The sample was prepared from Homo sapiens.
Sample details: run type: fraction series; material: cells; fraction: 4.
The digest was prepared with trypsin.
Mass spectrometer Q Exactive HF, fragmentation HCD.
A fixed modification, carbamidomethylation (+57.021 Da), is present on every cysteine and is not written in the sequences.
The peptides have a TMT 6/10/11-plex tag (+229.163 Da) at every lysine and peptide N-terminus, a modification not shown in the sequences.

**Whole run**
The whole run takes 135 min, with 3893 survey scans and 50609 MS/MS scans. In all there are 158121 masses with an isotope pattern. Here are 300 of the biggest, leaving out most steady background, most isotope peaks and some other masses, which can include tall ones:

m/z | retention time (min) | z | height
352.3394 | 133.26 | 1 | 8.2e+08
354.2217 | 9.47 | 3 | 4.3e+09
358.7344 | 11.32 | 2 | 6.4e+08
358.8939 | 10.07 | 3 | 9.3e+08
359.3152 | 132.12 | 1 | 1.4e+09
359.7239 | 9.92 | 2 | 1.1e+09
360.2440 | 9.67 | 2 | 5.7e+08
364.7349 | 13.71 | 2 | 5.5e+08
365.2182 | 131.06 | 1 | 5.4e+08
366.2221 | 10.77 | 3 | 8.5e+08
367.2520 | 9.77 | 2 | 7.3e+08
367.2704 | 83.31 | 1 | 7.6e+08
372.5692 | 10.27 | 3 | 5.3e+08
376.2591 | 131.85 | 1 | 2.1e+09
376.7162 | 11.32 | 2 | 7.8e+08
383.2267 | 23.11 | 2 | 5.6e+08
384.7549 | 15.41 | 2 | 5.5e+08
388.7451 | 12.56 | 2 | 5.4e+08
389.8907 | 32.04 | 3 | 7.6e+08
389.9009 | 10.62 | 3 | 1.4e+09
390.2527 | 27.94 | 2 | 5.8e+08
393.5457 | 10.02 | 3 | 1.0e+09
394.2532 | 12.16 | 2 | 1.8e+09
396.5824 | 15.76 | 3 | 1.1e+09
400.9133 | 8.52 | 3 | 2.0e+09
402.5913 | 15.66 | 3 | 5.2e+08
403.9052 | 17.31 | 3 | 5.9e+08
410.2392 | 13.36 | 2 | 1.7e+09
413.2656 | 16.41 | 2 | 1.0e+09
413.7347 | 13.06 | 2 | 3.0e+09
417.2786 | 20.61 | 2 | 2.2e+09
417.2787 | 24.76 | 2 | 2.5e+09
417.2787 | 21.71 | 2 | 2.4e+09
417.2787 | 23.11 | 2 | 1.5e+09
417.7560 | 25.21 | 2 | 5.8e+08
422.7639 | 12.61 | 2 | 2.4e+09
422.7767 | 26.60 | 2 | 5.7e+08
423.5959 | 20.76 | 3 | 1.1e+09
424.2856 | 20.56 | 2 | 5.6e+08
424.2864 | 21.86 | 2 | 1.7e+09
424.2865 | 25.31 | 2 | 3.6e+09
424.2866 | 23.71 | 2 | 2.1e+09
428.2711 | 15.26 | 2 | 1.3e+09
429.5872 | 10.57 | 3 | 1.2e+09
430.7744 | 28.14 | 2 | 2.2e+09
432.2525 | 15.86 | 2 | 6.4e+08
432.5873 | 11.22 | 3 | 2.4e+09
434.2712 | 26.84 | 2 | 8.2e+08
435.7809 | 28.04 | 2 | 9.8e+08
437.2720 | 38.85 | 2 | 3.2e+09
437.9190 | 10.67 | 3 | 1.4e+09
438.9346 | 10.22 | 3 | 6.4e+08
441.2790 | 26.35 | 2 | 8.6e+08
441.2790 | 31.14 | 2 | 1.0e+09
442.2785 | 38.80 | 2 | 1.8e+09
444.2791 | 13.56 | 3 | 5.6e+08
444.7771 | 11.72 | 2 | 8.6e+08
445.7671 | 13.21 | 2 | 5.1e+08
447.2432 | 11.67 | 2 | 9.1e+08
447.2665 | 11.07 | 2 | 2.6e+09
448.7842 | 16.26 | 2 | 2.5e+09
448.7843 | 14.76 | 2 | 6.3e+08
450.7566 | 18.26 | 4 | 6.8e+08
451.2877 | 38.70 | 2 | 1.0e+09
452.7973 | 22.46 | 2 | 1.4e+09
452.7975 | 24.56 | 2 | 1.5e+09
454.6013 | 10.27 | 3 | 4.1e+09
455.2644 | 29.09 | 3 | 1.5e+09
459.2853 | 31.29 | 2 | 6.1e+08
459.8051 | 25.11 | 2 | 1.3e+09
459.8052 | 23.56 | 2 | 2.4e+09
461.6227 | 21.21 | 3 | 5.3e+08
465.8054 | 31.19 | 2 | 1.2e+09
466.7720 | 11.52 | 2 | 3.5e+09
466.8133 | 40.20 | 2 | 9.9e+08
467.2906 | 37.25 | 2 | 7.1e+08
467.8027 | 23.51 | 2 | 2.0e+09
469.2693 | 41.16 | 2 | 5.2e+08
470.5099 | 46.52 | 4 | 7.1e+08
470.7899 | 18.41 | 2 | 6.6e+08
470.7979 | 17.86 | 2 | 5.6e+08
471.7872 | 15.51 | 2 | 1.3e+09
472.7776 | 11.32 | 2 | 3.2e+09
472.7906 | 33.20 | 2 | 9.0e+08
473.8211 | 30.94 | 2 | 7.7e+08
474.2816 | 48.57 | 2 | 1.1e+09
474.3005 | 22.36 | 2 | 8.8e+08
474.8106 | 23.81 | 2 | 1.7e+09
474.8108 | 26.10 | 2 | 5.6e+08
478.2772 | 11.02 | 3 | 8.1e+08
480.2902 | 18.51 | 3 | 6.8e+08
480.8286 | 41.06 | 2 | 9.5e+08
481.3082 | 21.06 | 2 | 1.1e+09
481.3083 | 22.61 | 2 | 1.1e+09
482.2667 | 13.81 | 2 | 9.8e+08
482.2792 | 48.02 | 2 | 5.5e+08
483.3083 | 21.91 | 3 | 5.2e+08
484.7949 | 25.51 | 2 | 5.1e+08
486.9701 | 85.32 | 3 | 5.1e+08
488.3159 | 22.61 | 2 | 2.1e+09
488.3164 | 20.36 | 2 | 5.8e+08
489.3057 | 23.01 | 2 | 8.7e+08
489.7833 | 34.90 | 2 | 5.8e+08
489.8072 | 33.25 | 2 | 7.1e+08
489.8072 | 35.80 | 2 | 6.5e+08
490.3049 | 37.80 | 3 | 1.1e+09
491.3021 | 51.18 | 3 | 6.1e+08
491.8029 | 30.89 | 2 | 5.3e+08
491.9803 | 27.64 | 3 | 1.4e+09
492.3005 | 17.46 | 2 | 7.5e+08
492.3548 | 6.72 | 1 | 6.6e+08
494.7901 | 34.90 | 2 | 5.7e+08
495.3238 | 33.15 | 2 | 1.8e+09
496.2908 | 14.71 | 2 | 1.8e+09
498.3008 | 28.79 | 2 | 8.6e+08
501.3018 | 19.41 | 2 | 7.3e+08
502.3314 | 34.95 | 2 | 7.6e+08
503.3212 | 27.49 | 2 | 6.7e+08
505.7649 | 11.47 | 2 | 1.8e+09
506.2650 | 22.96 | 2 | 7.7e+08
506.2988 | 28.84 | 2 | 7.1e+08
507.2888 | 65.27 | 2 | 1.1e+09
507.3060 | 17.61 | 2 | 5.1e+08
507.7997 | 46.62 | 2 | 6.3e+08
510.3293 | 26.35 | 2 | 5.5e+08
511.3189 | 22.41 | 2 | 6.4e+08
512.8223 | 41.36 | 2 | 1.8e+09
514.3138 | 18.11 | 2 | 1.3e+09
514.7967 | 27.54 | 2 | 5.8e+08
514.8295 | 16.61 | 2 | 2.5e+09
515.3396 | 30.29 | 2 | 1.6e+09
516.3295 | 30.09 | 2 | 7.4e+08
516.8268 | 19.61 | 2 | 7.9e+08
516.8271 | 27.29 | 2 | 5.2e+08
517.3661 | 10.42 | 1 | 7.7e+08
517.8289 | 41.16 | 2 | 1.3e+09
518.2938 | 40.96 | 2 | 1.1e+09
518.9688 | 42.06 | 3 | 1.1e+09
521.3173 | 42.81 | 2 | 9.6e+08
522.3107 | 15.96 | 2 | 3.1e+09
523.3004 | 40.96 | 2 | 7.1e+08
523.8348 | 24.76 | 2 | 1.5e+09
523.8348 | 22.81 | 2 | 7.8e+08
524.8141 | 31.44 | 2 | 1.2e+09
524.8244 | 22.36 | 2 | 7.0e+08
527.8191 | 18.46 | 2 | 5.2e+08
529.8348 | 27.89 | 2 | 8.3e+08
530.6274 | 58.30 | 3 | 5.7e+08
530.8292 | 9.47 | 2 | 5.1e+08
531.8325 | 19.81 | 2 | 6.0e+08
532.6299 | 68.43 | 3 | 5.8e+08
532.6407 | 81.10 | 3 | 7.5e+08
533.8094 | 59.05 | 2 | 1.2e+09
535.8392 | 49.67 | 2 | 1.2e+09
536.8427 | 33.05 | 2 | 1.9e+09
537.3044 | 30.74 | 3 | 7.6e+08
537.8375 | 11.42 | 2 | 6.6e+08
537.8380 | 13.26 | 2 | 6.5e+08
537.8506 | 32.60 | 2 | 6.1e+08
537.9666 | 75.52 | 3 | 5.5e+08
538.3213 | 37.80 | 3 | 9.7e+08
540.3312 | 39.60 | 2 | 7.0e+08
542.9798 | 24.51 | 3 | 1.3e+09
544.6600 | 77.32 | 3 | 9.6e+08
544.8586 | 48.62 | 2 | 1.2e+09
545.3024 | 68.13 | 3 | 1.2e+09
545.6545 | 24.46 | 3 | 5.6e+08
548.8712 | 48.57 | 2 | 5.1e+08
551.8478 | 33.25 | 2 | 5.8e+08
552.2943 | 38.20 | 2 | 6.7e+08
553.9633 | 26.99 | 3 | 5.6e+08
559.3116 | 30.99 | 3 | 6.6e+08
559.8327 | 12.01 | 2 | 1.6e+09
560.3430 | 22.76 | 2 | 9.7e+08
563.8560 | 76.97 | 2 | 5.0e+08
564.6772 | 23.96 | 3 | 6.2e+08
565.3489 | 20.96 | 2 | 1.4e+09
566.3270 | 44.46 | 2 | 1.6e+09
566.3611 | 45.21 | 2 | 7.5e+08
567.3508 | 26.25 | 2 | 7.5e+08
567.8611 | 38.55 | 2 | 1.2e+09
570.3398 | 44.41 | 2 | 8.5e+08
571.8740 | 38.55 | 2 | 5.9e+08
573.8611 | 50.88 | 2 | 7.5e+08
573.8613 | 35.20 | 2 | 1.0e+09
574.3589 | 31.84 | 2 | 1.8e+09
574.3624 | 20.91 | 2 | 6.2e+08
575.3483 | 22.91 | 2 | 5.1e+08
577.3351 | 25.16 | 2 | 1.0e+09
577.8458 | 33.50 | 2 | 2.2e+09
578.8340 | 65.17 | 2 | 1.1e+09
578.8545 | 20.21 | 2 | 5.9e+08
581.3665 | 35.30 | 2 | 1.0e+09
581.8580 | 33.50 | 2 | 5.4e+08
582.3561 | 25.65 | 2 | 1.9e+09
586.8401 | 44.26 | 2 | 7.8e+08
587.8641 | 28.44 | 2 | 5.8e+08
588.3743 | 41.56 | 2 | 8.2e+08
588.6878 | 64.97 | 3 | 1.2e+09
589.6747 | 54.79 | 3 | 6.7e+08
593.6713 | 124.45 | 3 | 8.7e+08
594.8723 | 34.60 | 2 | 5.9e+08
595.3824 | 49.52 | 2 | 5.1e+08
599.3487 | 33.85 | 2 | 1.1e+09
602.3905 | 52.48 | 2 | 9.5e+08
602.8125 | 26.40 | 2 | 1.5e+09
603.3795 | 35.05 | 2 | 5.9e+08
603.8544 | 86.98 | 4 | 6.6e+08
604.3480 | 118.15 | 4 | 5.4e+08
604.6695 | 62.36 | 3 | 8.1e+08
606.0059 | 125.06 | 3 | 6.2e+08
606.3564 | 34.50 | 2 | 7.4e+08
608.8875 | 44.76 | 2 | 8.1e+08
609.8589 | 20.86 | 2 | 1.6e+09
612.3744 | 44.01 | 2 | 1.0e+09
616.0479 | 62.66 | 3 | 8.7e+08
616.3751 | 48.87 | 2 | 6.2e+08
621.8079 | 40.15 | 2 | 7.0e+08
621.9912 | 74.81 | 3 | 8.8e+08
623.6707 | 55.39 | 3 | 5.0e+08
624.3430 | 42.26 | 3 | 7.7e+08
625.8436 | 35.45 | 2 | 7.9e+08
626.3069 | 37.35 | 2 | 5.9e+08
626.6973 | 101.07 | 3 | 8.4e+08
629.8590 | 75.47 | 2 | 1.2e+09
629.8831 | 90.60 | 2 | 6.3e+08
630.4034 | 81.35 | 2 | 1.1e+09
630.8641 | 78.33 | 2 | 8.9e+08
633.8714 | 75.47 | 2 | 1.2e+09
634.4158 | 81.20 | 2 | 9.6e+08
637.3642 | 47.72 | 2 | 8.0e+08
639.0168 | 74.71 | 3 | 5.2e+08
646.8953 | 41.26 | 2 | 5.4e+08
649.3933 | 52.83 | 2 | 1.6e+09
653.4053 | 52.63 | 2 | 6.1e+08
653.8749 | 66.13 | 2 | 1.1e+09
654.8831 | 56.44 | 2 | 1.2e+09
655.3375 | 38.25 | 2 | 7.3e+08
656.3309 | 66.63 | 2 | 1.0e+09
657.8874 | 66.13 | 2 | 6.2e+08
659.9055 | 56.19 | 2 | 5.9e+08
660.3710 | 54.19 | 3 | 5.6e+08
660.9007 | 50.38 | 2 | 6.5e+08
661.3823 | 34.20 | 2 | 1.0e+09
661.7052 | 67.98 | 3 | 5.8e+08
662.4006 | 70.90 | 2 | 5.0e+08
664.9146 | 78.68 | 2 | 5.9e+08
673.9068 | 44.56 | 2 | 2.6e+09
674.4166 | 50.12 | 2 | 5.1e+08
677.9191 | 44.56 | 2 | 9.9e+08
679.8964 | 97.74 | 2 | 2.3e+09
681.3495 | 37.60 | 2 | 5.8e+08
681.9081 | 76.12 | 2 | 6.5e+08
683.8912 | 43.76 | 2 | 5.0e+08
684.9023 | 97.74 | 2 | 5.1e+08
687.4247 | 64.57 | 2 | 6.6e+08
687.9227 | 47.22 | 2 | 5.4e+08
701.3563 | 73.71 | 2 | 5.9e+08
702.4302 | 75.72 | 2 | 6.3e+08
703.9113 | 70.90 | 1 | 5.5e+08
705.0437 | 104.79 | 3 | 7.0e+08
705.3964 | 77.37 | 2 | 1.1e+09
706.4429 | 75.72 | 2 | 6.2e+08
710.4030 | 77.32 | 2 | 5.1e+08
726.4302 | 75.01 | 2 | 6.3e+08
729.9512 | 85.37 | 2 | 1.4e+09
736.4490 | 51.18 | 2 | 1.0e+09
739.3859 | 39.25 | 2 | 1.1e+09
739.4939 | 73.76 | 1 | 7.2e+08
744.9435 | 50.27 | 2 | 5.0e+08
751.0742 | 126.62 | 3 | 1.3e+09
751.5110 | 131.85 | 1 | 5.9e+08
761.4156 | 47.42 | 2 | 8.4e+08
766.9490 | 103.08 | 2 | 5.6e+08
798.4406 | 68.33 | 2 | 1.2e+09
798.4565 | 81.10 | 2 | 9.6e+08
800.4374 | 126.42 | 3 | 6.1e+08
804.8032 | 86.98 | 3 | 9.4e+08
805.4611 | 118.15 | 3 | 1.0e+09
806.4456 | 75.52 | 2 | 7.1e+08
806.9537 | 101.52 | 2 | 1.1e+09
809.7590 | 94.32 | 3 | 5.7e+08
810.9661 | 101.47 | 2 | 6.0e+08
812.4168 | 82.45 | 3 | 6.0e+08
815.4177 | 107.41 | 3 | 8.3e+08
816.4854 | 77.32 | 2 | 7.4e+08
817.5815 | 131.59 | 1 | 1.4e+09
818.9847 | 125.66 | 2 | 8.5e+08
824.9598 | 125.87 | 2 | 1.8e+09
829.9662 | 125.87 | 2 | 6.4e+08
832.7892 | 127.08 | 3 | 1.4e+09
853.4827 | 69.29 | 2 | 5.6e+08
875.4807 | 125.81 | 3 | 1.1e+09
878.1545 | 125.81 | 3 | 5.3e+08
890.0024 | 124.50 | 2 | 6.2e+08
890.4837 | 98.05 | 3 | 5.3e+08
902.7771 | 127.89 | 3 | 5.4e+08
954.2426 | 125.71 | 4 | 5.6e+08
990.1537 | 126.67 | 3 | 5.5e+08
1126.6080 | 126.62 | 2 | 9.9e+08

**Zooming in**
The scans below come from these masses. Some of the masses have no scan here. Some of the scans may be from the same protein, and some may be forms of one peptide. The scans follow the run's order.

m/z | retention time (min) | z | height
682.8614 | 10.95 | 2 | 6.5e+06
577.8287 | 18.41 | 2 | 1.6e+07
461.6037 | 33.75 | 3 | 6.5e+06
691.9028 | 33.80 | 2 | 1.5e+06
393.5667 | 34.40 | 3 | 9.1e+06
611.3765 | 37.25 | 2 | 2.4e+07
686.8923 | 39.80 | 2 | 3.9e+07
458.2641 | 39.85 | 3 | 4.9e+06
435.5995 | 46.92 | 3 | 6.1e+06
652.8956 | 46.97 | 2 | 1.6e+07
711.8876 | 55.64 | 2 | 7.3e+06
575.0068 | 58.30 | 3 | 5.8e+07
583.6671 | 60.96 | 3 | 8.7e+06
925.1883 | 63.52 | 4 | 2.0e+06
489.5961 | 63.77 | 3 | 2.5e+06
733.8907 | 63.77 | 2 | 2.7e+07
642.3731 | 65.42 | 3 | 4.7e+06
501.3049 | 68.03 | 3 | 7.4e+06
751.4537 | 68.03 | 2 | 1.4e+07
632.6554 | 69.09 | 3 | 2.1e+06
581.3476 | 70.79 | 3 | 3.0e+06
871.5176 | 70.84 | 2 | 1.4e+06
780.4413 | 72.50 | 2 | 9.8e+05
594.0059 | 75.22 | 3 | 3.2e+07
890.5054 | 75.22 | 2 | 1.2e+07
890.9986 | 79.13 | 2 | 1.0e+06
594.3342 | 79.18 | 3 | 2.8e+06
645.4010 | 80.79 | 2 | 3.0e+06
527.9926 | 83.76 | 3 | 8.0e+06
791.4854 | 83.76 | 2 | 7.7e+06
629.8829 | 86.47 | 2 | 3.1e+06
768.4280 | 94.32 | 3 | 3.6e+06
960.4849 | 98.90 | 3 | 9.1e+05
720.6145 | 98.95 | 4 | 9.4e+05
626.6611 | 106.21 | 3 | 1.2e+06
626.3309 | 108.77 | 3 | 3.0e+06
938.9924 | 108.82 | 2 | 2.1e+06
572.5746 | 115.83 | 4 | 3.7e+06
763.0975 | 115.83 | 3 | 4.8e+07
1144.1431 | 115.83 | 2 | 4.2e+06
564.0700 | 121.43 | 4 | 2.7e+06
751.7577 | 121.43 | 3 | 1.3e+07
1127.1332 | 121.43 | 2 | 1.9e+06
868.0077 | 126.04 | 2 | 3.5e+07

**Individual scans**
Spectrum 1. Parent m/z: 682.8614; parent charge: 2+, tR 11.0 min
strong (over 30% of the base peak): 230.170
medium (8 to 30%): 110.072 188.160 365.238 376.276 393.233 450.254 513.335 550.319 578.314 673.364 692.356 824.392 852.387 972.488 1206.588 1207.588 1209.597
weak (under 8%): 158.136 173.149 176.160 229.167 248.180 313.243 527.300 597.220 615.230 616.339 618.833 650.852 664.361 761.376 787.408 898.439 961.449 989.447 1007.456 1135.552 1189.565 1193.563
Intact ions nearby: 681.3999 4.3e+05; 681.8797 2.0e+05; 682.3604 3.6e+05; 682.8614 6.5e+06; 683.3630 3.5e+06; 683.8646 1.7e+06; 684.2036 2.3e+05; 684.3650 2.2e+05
Match: YGQNCHK (very high, 99%)
Protein: Protein phosphatase 1G (PPM1G, O15355)
Identified fragments: immonium H (110.072), tag ion (230.170), a1 (365.238), y1 (376.276), b1 (393.233), b2 (450.254), y2 (513.335), a3 (550.319), b3 (578.314), a4 (664.361), y3 (673.364), b4 (692.356), y4 (787.408), a5 (824.392), b5 (852.387), y5-NH3 (898.439), a6 (961.449), y6 (972.488), b6 (989.447)

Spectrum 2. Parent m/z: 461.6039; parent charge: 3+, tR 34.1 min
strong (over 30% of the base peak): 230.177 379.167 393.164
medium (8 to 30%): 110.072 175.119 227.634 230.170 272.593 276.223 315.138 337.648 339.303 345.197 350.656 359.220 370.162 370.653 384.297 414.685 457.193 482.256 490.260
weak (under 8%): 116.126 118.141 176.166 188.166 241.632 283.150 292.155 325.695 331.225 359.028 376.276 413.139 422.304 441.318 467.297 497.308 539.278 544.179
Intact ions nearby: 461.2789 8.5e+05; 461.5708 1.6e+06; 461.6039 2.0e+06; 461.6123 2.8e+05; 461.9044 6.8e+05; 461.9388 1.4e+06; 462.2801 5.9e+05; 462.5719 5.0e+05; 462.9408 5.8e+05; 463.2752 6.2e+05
Match: DHTLVQTIAR (high, 90%)
Protein: Ribosomal RNA processing protein 1 homolog B (RRP1B, Q14684)
Identified fragments: immonium H (110.072), y1 (175.119), tag ion (230.170), b2²⁺ (241.632), b3-H2O²⁺ (283.150), b3²⁺ (292.155), b1 (345.197), b2 (482.256)

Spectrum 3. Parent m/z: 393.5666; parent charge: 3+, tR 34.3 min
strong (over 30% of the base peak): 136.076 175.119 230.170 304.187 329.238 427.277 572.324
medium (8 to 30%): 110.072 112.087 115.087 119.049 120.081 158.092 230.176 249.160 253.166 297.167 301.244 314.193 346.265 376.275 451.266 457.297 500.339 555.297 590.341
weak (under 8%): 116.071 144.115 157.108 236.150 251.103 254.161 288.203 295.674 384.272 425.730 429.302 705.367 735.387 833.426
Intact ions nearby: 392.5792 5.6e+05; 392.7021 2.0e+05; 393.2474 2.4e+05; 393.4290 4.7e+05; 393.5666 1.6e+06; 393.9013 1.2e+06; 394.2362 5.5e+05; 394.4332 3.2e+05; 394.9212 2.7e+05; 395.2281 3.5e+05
Match: VQDYLRR (very high, 99%)
Protein: UTP--glucose-1-phosphate uridylyltransferase (UGP2, Q16851)
Identified fragments: immonium R-NH3 (112.087), immonium Y (136.076), y1-H2O (157.108), y1-NH3 (158.092), y1 (175.119), tag ion (230.170), y4-NH3²⁺ (295.674), a1 (301.244), y4²⁺ (304.187), y2-NH3 (314.193), b1 (329.238), y6²⁺ (425.730), y3-NH3 (427.277), a2 (429.302), b2 (457.297), b3-NH3 (555.297), b3 (572.324), y4-NH3 (590.341), y5-NH3 (705.367), b4 (735.387), y6-NH3 (833.426)

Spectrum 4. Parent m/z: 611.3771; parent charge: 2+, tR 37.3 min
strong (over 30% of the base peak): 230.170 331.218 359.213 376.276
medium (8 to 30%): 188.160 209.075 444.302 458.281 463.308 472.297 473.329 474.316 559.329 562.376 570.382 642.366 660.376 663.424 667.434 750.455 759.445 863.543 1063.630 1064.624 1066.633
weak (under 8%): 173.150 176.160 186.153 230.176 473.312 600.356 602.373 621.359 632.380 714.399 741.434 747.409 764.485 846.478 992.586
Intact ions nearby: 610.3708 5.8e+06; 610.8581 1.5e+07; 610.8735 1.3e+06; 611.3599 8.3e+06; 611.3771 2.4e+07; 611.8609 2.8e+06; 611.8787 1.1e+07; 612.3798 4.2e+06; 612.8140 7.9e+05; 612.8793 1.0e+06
Match: ELSTVSK (very high, 99%)
Protein: A-kinase anchor protein 1, mitochondrial (AKAP1, Q92667)
Identified fragments: tag ion (230.170), a1 (331.218), b1 (359.213), y1 (376.276), a2 (444.302), y2 (463.308), b2 (472.297), b3 (559.329), y3 (562.376), p-H2O²⁺ (602.373), a4 (632.380), b4-H2O (642.366), b4 (660.376), y4 (663.424), b5-H2O (741.434), y5 (750.455), b5 (759.445), b6 (846.478), y6 (863.543)

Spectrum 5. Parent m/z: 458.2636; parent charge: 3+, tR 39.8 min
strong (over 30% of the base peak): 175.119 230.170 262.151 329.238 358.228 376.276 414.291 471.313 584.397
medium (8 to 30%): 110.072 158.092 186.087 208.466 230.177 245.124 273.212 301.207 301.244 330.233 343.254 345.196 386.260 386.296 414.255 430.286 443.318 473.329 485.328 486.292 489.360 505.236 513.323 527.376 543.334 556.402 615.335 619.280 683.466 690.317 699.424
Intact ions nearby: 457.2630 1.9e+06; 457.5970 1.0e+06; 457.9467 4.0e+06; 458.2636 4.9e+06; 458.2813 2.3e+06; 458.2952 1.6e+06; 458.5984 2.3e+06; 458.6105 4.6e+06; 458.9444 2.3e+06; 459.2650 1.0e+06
Match: QLIVANAGDSR (very high, 99%)
Protein: Protein phosphatase 1G (PPM1G, O15355)
Identified fragments: y1-NH3 (158.092), y1 (175.119), int AN (186.087), tag ion (230.170), y2-NH3 (245.124), y2 (262.151), a1 (330.233), b1 (358.228), a2 (443.318), b2 (471.313), y5 (505.236), a3 (556.402), b3 (584.397), y6 (619.280), b4 (683.466), y7 (690.317)

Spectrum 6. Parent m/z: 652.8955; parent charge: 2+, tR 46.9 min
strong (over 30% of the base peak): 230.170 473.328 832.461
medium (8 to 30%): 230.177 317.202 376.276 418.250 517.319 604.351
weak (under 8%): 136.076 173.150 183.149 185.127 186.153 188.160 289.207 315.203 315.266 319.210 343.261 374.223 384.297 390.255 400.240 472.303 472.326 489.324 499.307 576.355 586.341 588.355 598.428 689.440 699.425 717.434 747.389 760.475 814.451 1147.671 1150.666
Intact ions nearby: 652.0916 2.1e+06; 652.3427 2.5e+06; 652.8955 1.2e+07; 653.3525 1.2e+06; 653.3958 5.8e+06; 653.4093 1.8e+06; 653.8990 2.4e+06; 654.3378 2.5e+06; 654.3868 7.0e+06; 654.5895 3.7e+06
Match: STVSLDPK (very high, 99%)
Protein: U4/U6 small nuclear ribonucleoprotein Prp4 (PRPF4, O43172)
Identified fragments: tag ion (230.170), a1 (289.207), b1 (317.202), y1 (376.276), a2 (390.255), b2-H2O (400.240), b2 (418.250), y2 (473.328), a3 (489.324), b3-H2O (499.307), b3 (517.319), a4 (576.355), b4-H2O (586.341), y3 (588.355), b4 (604.351), a5 (689.440), b5-H2O (699.425), b5 (717.434), b6-H2O (814.451), b6 (832.461)

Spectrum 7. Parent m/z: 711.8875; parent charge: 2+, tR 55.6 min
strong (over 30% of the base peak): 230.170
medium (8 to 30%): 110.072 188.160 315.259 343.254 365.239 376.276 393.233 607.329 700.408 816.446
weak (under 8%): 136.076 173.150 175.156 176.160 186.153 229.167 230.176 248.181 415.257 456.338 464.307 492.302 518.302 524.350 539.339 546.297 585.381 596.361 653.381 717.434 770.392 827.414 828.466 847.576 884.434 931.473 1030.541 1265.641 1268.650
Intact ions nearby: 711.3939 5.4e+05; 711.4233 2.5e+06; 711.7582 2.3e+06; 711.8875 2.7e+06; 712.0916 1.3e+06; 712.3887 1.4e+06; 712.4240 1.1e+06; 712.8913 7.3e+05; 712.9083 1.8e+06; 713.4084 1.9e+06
Match: YVDYGGYK (very high, 99%)
Protein: A-kinase anchor protein 1, mitochondrial (AKAP1, Q92667)
Identified fragments: immonium Y (136.076), tag ion (230.170), a1 (365.239), y1 (376.276), b1 (393.233), a2 (464.307), b2 (492.302), y2 (539.339), y3 (596.361), b3 (607.329), y4 (653.381), b4 (770.392), y5 (816.446), b5 (827.414), b6 (884.434), y6 (931.473), y7 (1030.541)

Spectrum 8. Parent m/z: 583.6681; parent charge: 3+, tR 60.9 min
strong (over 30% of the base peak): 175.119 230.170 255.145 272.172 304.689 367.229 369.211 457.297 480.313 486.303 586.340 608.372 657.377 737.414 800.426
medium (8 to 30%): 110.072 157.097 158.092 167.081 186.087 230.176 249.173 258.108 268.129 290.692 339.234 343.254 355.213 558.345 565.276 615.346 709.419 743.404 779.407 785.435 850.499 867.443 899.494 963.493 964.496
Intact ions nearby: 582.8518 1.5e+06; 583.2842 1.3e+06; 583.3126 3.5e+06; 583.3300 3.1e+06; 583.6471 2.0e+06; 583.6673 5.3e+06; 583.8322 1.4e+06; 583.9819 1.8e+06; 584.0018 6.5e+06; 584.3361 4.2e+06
Match: HLQELVGQETLPR (very high, 99%)
Protein: Negative elongation factor B (NELFB, Q8WX92)
Identified fragments: immonium H (110.072), int VG (157.097), y1-NH3 (158.092), y1 (175.119), int GQ (186.087), tag ion (230.170), y2-NH3 (255.145), int QE (258.108), y2 (272.172), b3²⁺ (304.689), a1 (339.234), b1 (367.229), b4²⁺ (369.211), b2 (480.313), y4 (486.303), b3 (608.372), y5 (615.346), a4 (709.419), b4 (737.414), y6 (743.404), y7 (800.426), b5 (850.499), y8 (899.494)

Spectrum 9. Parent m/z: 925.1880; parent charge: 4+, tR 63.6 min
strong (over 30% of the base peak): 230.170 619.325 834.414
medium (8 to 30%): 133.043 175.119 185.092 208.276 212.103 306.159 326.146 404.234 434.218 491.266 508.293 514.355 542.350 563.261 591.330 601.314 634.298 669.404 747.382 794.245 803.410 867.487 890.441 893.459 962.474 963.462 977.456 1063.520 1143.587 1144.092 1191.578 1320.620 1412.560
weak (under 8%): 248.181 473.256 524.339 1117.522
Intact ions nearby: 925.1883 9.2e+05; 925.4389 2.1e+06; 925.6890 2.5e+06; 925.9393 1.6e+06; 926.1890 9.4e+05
Match: SSSQPSSCCSDPSKPGGNVEGATQSLAEQMR (very high, 99%)
Protein: Sequestosome-1 (SQSTM1, Q13501)
Identified fragments: immonium C(cam) (133.043), y1 (175.119), int PS (185.092), int PGG (212.103), tag ion (230.170), y2 (306.159), int PGGN (326.146), b2 (404.234), y3 (434.218), b3-H2O (473.256), b3 (491.266), int PSK-H2O (524.339), int PSK (542.350), y4 (563.261), a4 (591.330), b4-H2O (601.314), b4 (619.325), y5 (634.298), y6 (747.382), b6 (803.410), y7 (834.414), b7 (890.441), y8 (962.474), b14²⁺ (977.456), y9 (1063.520), y10-NH3 (1117.522), y20²⁺ (1143.587), y20²⁺ iso1 (1144.092), y11 (1191.578), y12 (1320.620), b11 (1412.560)

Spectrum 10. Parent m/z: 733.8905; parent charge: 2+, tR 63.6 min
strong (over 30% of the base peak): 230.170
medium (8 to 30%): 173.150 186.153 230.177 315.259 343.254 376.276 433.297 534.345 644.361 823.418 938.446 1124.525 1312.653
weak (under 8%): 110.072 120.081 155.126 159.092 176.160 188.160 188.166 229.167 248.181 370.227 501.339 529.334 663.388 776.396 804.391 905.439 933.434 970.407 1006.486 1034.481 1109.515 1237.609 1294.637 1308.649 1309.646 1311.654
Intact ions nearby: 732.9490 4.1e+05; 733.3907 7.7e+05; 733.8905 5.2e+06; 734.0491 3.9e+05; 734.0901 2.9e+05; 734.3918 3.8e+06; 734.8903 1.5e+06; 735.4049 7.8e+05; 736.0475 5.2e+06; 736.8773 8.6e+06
Match: LWDCETGK (very high, 99%)
Protein: Eukaryotic translation initiation factor 3 subunit I (EIF3I, Q13347)
Identified fragments: immonium W (159.092), tag ion (230.170), a1 (315.259), b1 (343.254), y1 (376.276), y2 (433.297), a2 (501.339), b2 (529.334), y3 (534.345), b3 (644.361), y4 (663.388), a4 (776.396), b4 (804.391), y5 (823.418), a5 (905.439), b5 (933.434), y6 (938.446), a6 (1006.486), b6 (1034.481), y7 (1124.525)

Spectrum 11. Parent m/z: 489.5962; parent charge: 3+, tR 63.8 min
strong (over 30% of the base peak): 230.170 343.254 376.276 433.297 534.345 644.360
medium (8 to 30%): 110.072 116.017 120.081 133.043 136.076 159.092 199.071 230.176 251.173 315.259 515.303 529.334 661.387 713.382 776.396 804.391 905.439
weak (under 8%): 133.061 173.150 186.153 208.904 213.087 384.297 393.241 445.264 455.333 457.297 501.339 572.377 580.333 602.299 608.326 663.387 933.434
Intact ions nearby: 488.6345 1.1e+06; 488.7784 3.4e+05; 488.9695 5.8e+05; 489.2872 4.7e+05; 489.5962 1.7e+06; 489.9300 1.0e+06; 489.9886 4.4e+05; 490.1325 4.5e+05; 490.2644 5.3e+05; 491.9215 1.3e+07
The same neutral mass as scan 10, at another charge and at about the same time. Recurring here: scan 10's b2, b3, b4, b5, y1, y2, y3 and y4.
Match: LWDCETGK (very high, 99%)
Protein: Eukaryotic translation initiation factor 3 subunit I (EIF3I, Q13347)
Identified fragments: immonium C(cam) (133.043), immonium W (159.092), tag ion (230.170), a1 (315.259), b1 (343.254), y1 (376.276), y2 (433.297), a2 (501.339), b2 (529.334), y3 (534.345), b3 (644.360), y4 (663.387), a4 (776.396), b4 (804.391), a5 (905.439), b5 (933.434)

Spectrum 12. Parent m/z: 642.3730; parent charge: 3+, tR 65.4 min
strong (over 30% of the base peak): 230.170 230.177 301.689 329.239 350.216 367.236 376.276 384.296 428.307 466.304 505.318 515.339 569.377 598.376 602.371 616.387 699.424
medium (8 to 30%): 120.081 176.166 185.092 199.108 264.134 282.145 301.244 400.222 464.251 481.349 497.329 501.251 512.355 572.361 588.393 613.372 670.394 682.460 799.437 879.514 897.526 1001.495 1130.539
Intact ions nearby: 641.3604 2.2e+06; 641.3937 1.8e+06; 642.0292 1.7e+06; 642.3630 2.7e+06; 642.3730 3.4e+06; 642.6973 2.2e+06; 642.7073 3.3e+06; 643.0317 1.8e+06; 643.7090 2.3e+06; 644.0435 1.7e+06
Match: VVSTPPSVTEPPEK (very high, 99%)
Protein: A-kinase anchor protein 1, mitochondrial (AKAP1, Q92667)
Identified fragments: int PS (185.092), int TP (199.108), tag ion (230.170), int PPS-H2O (264.134), int PPS (282.145), a1 (301.244), y3²⁺ (301.689), b1 (329.239), y4²⁺ (350.216), y1 (376.276), b2 (428.307), b3-H2O (497.329), y2 (505.318), b3 (515.339), a4 (588.393), b4-H2O (598.376), y3 (602.371), b4 (616.387), y4 (699.424), b7-H2O (879.514), b7 (897.526)

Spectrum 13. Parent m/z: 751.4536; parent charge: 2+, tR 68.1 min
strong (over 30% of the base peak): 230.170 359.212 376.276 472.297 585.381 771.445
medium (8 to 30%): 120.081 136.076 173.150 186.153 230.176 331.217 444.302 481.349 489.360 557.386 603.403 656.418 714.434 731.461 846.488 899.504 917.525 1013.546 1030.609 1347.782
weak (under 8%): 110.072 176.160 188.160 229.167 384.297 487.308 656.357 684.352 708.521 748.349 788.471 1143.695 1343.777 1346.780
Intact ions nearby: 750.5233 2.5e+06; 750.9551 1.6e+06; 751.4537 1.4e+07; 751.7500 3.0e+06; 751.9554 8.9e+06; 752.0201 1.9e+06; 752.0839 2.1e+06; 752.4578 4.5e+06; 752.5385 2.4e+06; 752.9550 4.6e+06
Match: ELLADQNLK (very high, 99%)
Protein: Ribosomal RNA processing protein 1 homolog B (RRP1B, Q14684)
Identified fragments: tag ion (230.170), a1 (331.217), b1 (359.212), y1 (376.276), a2 (444.302), b2 (472.297), y2 (489.360), a3 (557.386), b3 (585.381), y3 (603.403), b4 (656.418), y4-NH3 (714.434), y4 (731.461), b5 (771.445), y5 (846.488), b6 (899.504), y6 (917.525), b7 (1013.546), y7 (1030.609), y8 (1143.695)

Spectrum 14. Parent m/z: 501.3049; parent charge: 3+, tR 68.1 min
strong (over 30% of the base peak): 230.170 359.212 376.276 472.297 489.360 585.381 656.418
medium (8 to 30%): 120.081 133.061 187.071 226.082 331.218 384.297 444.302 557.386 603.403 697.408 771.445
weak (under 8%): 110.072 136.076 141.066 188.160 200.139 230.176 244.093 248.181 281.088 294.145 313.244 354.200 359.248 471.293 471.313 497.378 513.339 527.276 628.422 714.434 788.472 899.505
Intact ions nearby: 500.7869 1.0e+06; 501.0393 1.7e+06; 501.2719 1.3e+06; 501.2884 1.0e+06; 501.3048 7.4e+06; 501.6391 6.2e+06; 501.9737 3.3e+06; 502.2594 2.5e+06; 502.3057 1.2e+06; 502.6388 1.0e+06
Same neutral mass as scan 13, at another charge and at about the same time. Shared peaks include scan 13's b2, b3, b4, b5, b6, y1, y2 and y3.
Match: ELLADQNLK (very high, 99%)
Protein: Ribosomal RNA processing protein 1 homolog B (RRP1B, Q14684)
Identified fragments: int AD (187.071), tag ion (230.170), int DQ (244.093), a1 (331.218), b1 (359.212), y1-NH3 (359.248), y1 (376.276), a2 (444.302), b2 (472.297), y2 (489.360), a3 (557.386), b3 (585.381), y3 (603.403), a4 (628.422), b4 (656.418), y4-NH3 (714.434), b5 (771.445), b6 (899.505)

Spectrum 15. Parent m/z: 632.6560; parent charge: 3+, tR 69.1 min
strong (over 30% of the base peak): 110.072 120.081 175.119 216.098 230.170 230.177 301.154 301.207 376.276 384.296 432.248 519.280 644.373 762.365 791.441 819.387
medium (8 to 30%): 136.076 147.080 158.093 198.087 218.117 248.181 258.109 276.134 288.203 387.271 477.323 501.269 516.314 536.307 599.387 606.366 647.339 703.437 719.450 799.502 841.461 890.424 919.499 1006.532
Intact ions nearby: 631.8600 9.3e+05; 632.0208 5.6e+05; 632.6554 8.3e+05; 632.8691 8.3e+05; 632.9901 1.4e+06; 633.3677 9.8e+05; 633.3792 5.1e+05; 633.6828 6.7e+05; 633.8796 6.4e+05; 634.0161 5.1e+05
Match: AMSQDGASQFQEVIR (very high, 99%)
Protein: UTP--glucose-1-phosphate uridylyltransferase (UGP2, Q16851)
Identified fragments: immonium F (120.081), y1-NH3 (158.093), y1 (175.119), int SQ-H2O (198.087), int SQ (216.098), tag ion (230.170), int QE (258.109), int QF (276.134), y2 (288.203), b1 (301.207), y3 (387.271), b2 (432.248), b3-H2O (501.269), y4 (516.314), b3 (519.280), y5 (644.373), b4 (647.339), b5 (762.365), y6 (791.441), b6 (819.387), b7 (890.424), y7 (919.499), y8 (1006.532)

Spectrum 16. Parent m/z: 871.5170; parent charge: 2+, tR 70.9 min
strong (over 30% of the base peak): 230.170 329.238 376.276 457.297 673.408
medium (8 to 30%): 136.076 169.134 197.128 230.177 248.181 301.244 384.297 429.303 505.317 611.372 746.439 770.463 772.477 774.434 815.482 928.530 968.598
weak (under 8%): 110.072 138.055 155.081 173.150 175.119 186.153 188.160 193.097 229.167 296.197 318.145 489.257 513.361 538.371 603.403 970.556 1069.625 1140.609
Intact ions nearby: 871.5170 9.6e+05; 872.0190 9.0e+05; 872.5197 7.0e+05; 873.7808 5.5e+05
Match: VQPGYPVVPAEK (very high, 99%)
Protein: A-kinase anchor protein 1, mitochondrial (AKAP1, Q92667)
Identified fragments: immonium Y (136.076), int PG (155.081), int PV-CO (169.134), int PV (197.128), tag ion (230.170), int PVV (296.197), a1 (301.244), int PGY (318.145), b1 (329.238), y1 (376.276), a2 (429.303), b2 (457.297), y2 (505.317), b4 (611.372), y4 (673.408), a5 (746.439), y5 (772.477), b5 (774.434), y7 (968.598), b7 (970.556), b8 (1069.625)

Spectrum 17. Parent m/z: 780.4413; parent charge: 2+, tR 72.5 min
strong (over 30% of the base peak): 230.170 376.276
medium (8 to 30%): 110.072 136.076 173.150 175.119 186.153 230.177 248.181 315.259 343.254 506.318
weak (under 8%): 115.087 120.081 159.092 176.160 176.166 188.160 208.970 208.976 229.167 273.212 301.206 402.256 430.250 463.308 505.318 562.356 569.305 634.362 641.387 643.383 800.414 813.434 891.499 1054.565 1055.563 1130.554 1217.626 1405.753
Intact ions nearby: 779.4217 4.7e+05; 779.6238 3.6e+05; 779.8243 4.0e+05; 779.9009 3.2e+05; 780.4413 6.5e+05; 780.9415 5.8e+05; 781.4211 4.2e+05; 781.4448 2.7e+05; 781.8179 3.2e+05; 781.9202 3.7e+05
Match: IYYGSLEEK (very high, 99%)
Protein: U4/U6 small nuclear ribonucleoprotein Prp4 (PRPF4, O43172)
Identified fragments: immonium Y (136.076), tag ion (230.170), a1 (315.259), b1 (343.254), y1 (376.276), y2 (505.318), b2 (506.318), y3 (634.362), a3 (641.387), b5 (813.434), y6 (891.499), y7 (1054.565), b7 (1055.563), y8 (1217.626)

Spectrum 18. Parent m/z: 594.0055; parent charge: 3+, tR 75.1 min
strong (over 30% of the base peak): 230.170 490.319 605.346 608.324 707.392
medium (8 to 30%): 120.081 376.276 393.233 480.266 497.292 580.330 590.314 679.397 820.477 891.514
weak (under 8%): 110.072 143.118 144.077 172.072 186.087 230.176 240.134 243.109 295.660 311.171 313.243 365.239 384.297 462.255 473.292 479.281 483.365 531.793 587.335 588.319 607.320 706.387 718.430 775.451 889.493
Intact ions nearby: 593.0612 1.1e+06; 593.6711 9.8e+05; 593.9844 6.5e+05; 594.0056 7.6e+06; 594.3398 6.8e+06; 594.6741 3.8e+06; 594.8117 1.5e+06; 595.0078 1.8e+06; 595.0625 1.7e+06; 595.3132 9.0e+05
Match: YSQVLANGLDNK (very high, 99%)
Protein: Small ribosomal subunit protein uS13 (RPS18, P62269)
Identified fragments: int NG-CO (144.077), int NG (172.072), int AN (186.087), tag ion (230.170), int ANG (243.109), a1 (365.239), y1 (376.276), b1 (393.233), b2-H2O (462.255), y2-NH3 (473.292), b2 (480.266), y2 (490.319), a3 (580.330), y3-H2O (587.335), b3-H2O (590.314), y3 (605.346), b3 (608.324), a4 (679.397), b4 (707.392), y4 (718.430), y5 (775.451), b5 (820.477), y6 (889.493), b6 (891.514)

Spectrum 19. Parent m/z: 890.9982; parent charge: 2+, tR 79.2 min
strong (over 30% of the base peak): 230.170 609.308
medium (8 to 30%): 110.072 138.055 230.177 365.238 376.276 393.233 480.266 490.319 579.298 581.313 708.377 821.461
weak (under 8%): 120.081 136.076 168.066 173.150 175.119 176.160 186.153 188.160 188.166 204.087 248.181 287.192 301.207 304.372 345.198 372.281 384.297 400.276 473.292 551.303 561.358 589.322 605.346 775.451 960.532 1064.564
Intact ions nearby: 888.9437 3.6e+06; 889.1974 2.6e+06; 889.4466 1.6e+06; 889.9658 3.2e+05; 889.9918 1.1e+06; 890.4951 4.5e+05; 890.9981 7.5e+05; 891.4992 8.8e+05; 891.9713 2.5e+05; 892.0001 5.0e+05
Relative to scan 18, this peptide measures about 0.99 Da heavier. Recurring here: scan 18's b1, b2, y1, y2, y3 and y5. Moved by the same mass: scan 18's b3 to 609.308, b4 to 708.377, b5 to 821.461.
Match: YSQ[Deamidated]VLANGLDNK (very high, 99%)
Protein: Small ribosomal subunit protein uS13 (RPS18, P62269)
Identified fragments: immonium Y (136.076), tag ion (230.170), a1 (365.238), y1 (376.276), b1 (393.233), y2-NH3 (473.292), b2 (480.266), y2 (490.319), a3 (581.313), y3 (605.346), b3 (609.308), b4 (708.377), y5 (775.451), b5 (821.461), y7 (960.532)

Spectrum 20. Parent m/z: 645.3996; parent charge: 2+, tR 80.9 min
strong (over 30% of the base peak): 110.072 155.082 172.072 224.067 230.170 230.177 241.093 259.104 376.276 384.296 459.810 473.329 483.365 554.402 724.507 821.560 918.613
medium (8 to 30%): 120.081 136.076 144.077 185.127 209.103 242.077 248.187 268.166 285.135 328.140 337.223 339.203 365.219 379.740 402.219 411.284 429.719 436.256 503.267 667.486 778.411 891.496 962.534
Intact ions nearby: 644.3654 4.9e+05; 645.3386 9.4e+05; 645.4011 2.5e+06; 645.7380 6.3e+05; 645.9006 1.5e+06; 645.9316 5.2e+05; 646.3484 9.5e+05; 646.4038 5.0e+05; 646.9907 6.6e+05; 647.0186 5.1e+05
Match: none found

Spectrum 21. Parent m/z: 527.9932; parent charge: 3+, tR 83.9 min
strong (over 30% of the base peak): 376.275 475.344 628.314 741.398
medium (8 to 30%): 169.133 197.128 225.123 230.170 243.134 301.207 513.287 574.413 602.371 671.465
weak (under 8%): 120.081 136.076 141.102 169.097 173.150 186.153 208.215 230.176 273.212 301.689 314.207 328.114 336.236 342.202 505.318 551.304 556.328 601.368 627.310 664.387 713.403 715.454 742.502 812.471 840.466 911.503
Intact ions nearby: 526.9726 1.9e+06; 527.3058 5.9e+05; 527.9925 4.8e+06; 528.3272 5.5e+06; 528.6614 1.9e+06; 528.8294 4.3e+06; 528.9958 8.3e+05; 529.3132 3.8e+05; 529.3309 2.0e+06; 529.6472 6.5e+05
Match: APDDLVAPVVK (very high, 99%)
Protein: U4/U6 small nuclear ribonucleoprotein Prp4 (PRPF4, O43172)
Identified fragments: int AP-CO (141.102), int AP (169.097), int PV-CO (169.133), int PV (197.128), tag ion (230.170), a1 (273.212), b1 (301.207), int PDD (328.114), y4²⁺ (336.236), y1 (376.275), y2 (475.344), b3 (513.287), y3 (574.413), b4 (628.314), y4 (671.465), a5 (713.403), b5 (741.398), y5 (742.502), a6 (812.471), b6 (840.466), b7 (911.503)

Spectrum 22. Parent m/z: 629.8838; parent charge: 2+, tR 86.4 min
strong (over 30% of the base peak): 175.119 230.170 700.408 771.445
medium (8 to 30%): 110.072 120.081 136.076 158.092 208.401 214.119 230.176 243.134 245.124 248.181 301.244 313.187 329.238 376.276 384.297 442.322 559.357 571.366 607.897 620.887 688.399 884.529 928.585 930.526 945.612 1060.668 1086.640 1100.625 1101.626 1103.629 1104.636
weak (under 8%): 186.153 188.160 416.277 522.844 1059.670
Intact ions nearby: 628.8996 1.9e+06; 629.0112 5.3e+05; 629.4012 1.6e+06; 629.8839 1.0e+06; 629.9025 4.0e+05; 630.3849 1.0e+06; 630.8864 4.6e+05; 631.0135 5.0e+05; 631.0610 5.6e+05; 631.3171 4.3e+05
Match: VLEEALLSR (very high, 99%)
Protein: A-kinase anchor protein 1, mitochondrial (AKAP1, Q92667)
Identified fragments: y1-NH3 (158.092), y1 (175.119), tag ion (230.170), y2-NH3 (245.124), a1 (301.244), b1 (329.238), b2 (442.322), y5 (559.357), b3 (571.366), y6 (688.399), b4 (700.408), b5 (771.445), b6 (884.529), y8 (930.526)

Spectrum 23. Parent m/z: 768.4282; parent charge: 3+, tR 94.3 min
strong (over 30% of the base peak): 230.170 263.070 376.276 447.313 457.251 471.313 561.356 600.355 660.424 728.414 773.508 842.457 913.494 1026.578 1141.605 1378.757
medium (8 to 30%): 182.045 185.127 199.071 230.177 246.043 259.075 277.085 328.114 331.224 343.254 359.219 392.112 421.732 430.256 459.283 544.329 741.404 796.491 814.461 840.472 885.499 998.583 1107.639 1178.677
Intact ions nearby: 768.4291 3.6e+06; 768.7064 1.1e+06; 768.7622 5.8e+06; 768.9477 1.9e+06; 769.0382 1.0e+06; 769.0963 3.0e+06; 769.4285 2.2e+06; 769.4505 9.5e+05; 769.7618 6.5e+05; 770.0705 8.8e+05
Match: LQEQNAIDM[Oxidation]EIIVNAK (very high, 99%)
Protein: UTP--glucose-1-phosphate uridylyltransferase (UGP2, Q16851)
Identified fragments: int AI (185.127), tag ion (230.170), int M[Oxidation]E-H2O (259.075), int DM[Oxidation] (263.070), int M[Oxidation]E (277.085), b1 (343.254), y1 (376.276), int DM[Oxidation]E (392.112), y2 (447.313), b2 (471.313), y3-NH3 (544.329), y3 (561.356), b3 (600.355), y4 (660.424), b4 (728.414), y5 (773.508), a5 (814.461), b5 (842.457), a6 (885.499), b6 (913.494), a7 (998.583), b7 (1026.578), b8 (1141.605)

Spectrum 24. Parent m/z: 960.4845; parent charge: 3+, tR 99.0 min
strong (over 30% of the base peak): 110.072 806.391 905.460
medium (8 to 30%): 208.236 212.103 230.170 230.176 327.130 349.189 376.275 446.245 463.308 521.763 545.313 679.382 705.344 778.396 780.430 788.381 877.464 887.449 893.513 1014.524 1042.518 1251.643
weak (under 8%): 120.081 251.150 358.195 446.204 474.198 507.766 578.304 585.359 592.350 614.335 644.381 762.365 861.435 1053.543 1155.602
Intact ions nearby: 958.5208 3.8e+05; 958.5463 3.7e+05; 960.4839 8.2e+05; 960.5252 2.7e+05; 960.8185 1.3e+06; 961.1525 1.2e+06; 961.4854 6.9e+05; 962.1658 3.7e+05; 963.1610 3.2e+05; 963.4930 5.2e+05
Match: TDVCTVHLPNDFPTCLTSESK (very high, 99%)
Protein: Protein SCAF11 (SCAF11, Q99590)
Identified fragments: immonium H (110.072), immonium F (120.081), int PN (212.103), tag ion (230.170), int HL (251.150), int PND (327.130), y1 (376.275), b2 (446.245), y2 (463.308), int PNDF (474.198), b7²⁺ (521.763), b3 (545.313), b8²⁺ (578.304), y3 (592.350), y4 (679.382), b4 (705.344), a5 (778.396), y5 (780.430), b5-H2O (788.381), b5 (806.391), a6 (877.464), b6-H2O (887.449), y6 (893.513), b6 (905.460), a7 (1014.524), b7 (1042.518), y7 (1053.543), b8 (1155.602), y9 (1251.643)

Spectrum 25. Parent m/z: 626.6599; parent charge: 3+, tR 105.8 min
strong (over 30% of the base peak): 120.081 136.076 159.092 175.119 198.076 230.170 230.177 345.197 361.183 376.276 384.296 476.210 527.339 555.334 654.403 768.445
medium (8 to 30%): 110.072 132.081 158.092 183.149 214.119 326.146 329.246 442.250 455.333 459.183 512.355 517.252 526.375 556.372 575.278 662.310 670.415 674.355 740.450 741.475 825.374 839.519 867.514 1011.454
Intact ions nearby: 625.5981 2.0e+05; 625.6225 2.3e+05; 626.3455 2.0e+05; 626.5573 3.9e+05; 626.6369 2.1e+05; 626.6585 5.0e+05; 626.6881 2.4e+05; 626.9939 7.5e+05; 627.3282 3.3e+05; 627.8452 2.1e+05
Match: DPIVNVWYSVN[Deamidated]GER (very high, 99%)
Protein: Eukaryotic translation initiation factor 3 subunit I (EIF3I, Q13347)
Identified fragments: immonium Y (136.076), y1-NH3 (158.092), immonium W (159.092), y1 (175.119), int VN (214.119), tag ion (230.170), b1 (345.197), y3 (361.183), b2 (442.250), y4-NH3 (459.183), y4 (476.210), a3 (527.339), b3 (555.334), y5 (575.278), b4 (654.403), y6 (662.310), a5 (740.450), b5 (768.445), y7 (825.374), a6 (839.519), b6 (867.514), y8 (1011.454)

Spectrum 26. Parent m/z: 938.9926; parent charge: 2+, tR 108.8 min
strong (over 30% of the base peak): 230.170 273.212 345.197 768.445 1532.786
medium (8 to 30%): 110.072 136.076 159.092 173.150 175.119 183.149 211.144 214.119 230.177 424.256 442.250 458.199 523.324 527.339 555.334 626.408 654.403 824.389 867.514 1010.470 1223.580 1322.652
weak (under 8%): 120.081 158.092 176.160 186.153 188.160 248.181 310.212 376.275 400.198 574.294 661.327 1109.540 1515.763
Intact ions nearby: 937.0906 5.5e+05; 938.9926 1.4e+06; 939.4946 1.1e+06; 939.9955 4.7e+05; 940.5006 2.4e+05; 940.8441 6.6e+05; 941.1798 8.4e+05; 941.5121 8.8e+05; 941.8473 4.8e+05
Against scan 25, this peptide measures about 0.99 Da lighter. Recurring here: that scan's b1, b2, b3, b4, b5, b6 and y1. Shifted by that mass: scan 25's y5 to 574.294, y6 to 661.327, y7 to 824.389, y8 to 1010.470.
Match: DPIVNVWYSVNGER (very high, 99%)
Protein: Eukaryotic translation initiation factor 3 subunit I (EIF3I, Q13347)
Identified fragments: immonium Y (136.076), y1-NH3 (158.092), immonium W (159.092), y1 (175.119), int PI-CO (183.149), int PI (211.144), int VN (214.119), tag ion (230.170), int PIV (310.212), b1 (345.197), int NVW (400.198), int PIVN (424.256), b2 (442.250), y4-NH3 (458.199), int PIVNV (523.324), a3 (527.339), b3 (555.334), y5 (574.294), a4 (626.408), b4 (654.403), y6 (661.327), b5 (768.445), y7 (824.389), b6 (867.514), y8 (1010.470), y9 (1109.540), y10 (1223.580), y11 (1322.652), y13-NH3 (1515.763), y13 (1532.786)

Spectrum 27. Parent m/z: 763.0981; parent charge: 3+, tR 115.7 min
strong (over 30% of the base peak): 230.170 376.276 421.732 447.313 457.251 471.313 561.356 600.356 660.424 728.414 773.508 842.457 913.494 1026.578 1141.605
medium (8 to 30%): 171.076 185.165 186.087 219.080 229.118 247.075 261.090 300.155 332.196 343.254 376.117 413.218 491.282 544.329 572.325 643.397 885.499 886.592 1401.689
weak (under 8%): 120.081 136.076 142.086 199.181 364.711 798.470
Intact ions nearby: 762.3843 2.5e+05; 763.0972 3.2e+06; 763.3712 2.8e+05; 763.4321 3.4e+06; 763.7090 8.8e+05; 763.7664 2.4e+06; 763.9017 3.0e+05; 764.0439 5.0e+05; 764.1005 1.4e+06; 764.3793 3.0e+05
Relative to scan 23, this peptide measures about 15.99 Da lighter. Recurring here: that scan's b6, b7, b8, y1, y2, y3, y4 and y5.
Match: LQEQNAIDMEIIVNAK (very high, 99%)
Protein: UTP--glucose-1-phosphate uridylyltransferase (UGP2, Q16851)
Identified fragments: int NA (186.087), int DM-CO (219.080), int ID (229.118), tag ion (230.170), int DM (247.075), int ME (261.090), int AID (300.155), b1 (343.254), int DME (376.117), y1 (376.276), y2 (447.313), b2 (471.313), y3-NH3 (544.329), y3 (561.356), b3 (600.356), y4-NH3 (643.397), y4 (660.424), b4 (728.414), y5 (773.508), b5 (842.457), a6 (885.499), y6 (886.592), b6 (913.494), b7 (1026.578), b8 (1141.605), b10 (1401.689)

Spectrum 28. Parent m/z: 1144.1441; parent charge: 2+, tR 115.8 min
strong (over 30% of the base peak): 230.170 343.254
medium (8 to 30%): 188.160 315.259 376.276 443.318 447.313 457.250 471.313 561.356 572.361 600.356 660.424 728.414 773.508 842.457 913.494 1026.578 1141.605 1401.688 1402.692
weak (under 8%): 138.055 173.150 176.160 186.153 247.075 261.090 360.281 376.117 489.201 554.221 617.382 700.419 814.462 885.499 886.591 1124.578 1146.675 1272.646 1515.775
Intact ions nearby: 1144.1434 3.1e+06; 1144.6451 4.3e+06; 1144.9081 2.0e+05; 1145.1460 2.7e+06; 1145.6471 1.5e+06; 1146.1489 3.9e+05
Same neutral mass as scan 27, at another charge and at about the same time. Shared peaks include scan 27's b8, b10, y1, y2, y3, y4, y5 and y6.
Match: LQEQNAIDMEIIVNAK (very high, 99%)
Protein: UTP--glucose-1-phosphate uridylyltransferase (UGP2, Q16851)
Identified fragments: tag ion (230.170), int DM (247.075), int ME (261.090), a1 (315.259), b1 (343.254), int DME (376.117), y1 (376.276), a2 (443.318), y2 (447.313), b2 (471.313), int IDME (489.201), y3 (561.356), a3 (572.361), b3 (600.356), y4 (660.424), a4 (700.419), b4 (728.414), y5 (773.508), a5 (814.462), b5 (842.457), a6 (885.499), y6 (886.591), b6 (913.494), b7 (1026.578), b8-NH3 (1124.578), b8 (1141.605), y8 (1146.675), b9 (1272.646), b10 (1401.688), b10 iso1 (1402.692)

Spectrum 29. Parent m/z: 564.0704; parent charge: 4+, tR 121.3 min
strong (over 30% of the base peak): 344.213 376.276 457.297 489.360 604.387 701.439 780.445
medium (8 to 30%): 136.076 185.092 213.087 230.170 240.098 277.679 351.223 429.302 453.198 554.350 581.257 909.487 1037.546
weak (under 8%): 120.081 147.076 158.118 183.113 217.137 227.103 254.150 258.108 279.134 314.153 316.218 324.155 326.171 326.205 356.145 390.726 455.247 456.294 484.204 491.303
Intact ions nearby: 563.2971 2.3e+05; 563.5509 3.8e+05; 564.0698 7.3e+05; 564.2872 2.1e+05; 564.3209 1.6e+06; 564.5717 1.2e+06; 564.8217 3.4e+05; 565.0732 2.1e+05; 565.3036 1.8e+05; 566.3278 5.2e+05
Match: NLPPEEQMISALPDIK (very high, 99%)
Protein: Protein phosphatase 1G (PPM1G, O15355)
Identified fragments: int PD-CO (185.092), int PD (213.087), int PE (227.103), tag ion (230.170), int EQ-H2O (240.098), int EQ (258.108), a1 (316.218), int PPE (324.155), int LPD (326.171), b1 (344.213), y4²⁺ (351.223), int PEE (356.145), y1 (376.276), a2 (429.302), int PPEE (453.198), b2 (457.297), int PEEQ (484.204), y2 (489.360), b3 (554.350), int PPEEQ (581.257), y3 (604.387), y4 (701.439), b5 (780.445), b6 (909.487), b7 (1037.546)

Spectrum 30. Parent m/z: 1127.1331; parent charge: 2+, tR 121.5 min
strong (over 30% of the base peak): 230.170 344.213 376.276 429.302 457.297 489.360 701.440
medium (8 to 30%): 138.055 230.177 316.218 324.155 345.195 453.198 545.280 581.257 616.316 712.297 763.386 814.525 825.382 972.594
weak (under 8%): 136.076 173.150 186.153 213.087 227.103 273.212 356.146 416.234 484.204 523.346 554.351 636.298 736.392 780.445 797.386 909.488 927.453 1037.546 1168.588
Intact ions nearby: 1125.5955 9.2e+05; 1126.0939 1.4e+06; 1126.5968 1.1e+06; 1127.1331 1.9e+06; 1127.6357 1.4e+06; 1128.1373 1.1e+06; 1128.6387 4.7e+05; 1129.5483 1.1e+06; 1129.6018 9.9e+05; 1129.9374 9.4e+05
Same neutral mass as scan 29, at another charge and at about the same time. Shared peaks include that scan's b2, b3, b5, b6, b7, y1, y2 and y4.
Match: NLPPEEQMISALPDIK (very high, 99%)
Protein: Protein phosphatase 1G (PPM1G, O15355)
Identified fragments: int PD (213.087), int PE (227.103), tag ion (230.170), a1 (316.218), int PPE (324.155), b1 (344.213), int PEE (356.146), y1 (376.276), a2 (429.302), int PPEE (453.198), b2 (457.297), int PEEQ (484.204), y2 (489.360), b3 (554.351), int PPEEQ (581.257), y4 (701.440), int PPEEQM (712.297), b5 (780.445), y5 (814.525), b6 (909.488), y7 (972.594), b7 (1037.546), b8 (1168.588)

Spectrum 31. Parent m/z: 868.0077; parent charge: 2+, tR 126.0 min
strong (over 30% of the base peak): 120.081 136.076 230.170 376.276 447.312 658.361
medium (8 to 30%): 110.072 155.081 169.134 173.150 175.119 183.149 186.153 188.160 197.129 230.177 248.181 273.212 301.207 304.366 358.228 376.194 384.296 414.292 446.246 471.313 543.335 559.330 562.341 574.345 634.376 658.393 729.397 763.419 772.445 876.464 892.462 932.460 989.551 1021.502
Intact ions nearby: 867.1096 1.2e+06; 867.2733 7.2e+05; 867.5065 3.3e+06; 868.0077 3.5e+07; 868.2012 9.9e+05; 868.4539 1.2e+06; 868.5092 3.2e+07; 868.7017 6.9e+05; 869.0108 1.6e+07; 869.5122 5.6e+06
Match: ALEDAFLAIDAK (very high, 99%)
Protein: Protein phosphatase 1G (PPM1G, O15355)
Identified fragments: immonium F (120.081), tag ion (230.170), a1 (273.212), b1 (301.207), y1 (376.276), b2 (414.292), y2 (447.312), b3 (543.335), y3 (562.341), b4 (658.361), y4-NH3 (658.393), b5 (729.397), b6 (876.464), b7 (989.551)

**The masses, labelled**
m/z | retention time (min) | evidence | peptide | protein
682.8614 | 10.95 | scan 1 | YGQNCHK | PPM1G
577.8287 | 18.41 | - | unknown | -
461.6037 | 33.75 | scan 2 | DHTLVQTIAR | RRP1B
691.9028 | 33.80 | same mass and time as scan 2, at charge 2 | DHTLVQTIAR | RRP1B
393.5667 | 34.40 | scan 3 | VQDYLRR | UGP2
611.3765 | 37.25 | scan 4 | ELSTVSK | AKAP1
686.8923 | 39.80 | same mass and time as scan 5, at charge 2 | QLIVANAGDSR | PPM1G
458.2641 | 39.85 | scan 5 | QLIVANAGDSR | PPM1G
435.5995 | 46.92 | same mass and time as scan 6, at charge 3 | STVSLDPK | PRPF4
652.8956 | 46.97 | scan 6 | STVSLDPK | PRPF4
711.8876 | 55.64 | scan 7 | YVDYGGYK | AKAP1
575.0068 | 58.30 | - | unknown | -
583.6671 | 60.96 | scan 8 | HLQELVGQETLPR | NELFB
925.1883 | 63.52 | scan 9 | SSSQPSSCCSDPSKPGGNVEGATQSLAEQMR | SQSTM1
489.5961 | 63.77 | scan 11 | LWDCETGK | EIF3I
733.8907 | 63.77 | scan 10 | LWDCETGK | EIF3I
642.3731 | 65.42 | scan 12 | VVSTPPSVTEPPEK | AKAP1
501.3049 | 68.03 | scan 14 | ELLADQNLK | RRP1B
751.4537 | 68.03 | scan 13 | ELLADQNLK | RRP1B
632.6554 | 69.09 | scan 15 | AMSQDGASQFQEVIR | UGP2
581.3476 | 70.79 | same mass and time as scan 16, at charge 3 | VQPGYPVVPAEK | AKAP1
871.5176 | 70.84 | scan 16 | VQPGYPVVPAEK | AKAP1
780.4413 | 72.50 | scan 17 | IYYGSLEEK | PRPF4
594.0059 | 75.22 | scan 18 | YSQVLANGLDNK | RPS18
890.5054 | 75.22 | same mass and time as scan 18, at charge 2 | YSQVLANGLDNK | RPS18
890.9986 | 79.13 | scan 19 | YSQ[Deamidated]VLANGLDNK | RPS18
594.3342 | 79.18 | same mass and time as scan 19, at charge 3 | YSQ[Deamidated]VLANGLDNK | RPS18
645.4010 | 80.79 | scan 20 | unknown | -
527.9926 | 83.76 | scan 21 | APDDLVAPVVK | PRPF4
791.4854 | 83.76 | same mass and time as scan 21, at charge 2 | APDDLVAPVVK | PRPF4
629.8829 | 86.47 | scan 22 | VLEEALLSR | AKAP1
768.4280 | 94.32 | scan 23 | LQEQNAIDM[Oxidation]EIIVNAK | UGP2
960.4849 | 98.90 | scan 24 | TDVCTVHLPNDFPTCLTSESK | SCAF11
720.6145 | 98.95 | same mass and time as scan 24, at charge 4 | TDVCTVHLPNDFPTCLTSESK | SCAF11
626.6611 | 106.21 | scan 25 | DPIVNVWYSVN[Deamidated]GER | EIF3I
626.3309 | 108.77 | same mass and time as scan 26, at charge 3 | DPIVNVWYSVNGER | EIF3I
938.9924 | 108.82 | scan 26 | DPIVNVWYSVNGER | EIF3I
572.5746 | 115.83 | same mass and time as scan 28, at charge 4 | LQEQNAIDMEIIVNAK | UGP2
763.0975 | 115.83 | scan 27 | LQEQNAIDMEIIVNAK | UGP2
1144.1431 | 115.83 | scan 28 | LQEQNAIDMEIIVNAK | UGP2
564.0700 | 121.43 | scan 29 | NLPPEEQMISALPDIK | PPM1G
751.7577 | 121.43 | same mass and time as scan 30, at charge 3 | NLPPEEQMISALPDIK | PPM1G
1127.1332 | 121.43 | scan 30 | NLPPEEQMISALPDIK | PPM1G
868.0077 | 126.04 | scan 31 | ALEDAFLAIDAK | PPM1G

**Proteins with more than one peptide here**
- Scans 1, 5, 29, 30 and 31: 4 peptides of Protein phosphatase 1G (PPM1G, O15355). These scans cover residues 93-104, 160-166, 340-350 and 410-425 of its 546 residues.
- Scans 2, 13 and 14: 2 peptides of Ribosomal RNA processing protein 1 homolog B (RRP1B, Q14684). These scans cover residues 183-191 and 205-214 of its 758 residues.
- Scans 3, 15, 23, 27 and 28: 3 peptides of UTP--glucose-1-phosphate uridylyltransferase (UGP2, Q16851). These scans cover residues 11-25, 342-357 and 439-445 of its 508 residues.
- Scans 4, 7, 12, 16 and 22: 5 peptides of A-kinase anchor protein 1, mitochondrial (AKAP1, Q92667). These scans cover residues 67-87, 178-189, 214-222 and 793-800 of its 903 residues.
- Scans 6, 17 and 21: 3 peptides of U4/U6 small nuclear ribonucleoprotein Prp4 (PRPF4, O43172). These scans cover residues 16-26, 30-38 and 285-292 of its 522 residues.
- Scans 10, 11, 25 and 26: 2 peptides of Eukaryotic translation initiation factor 3 subunit I (EIF3I, Q13347). These scans cover residues 31-44 and 78-85 of its 325 residues.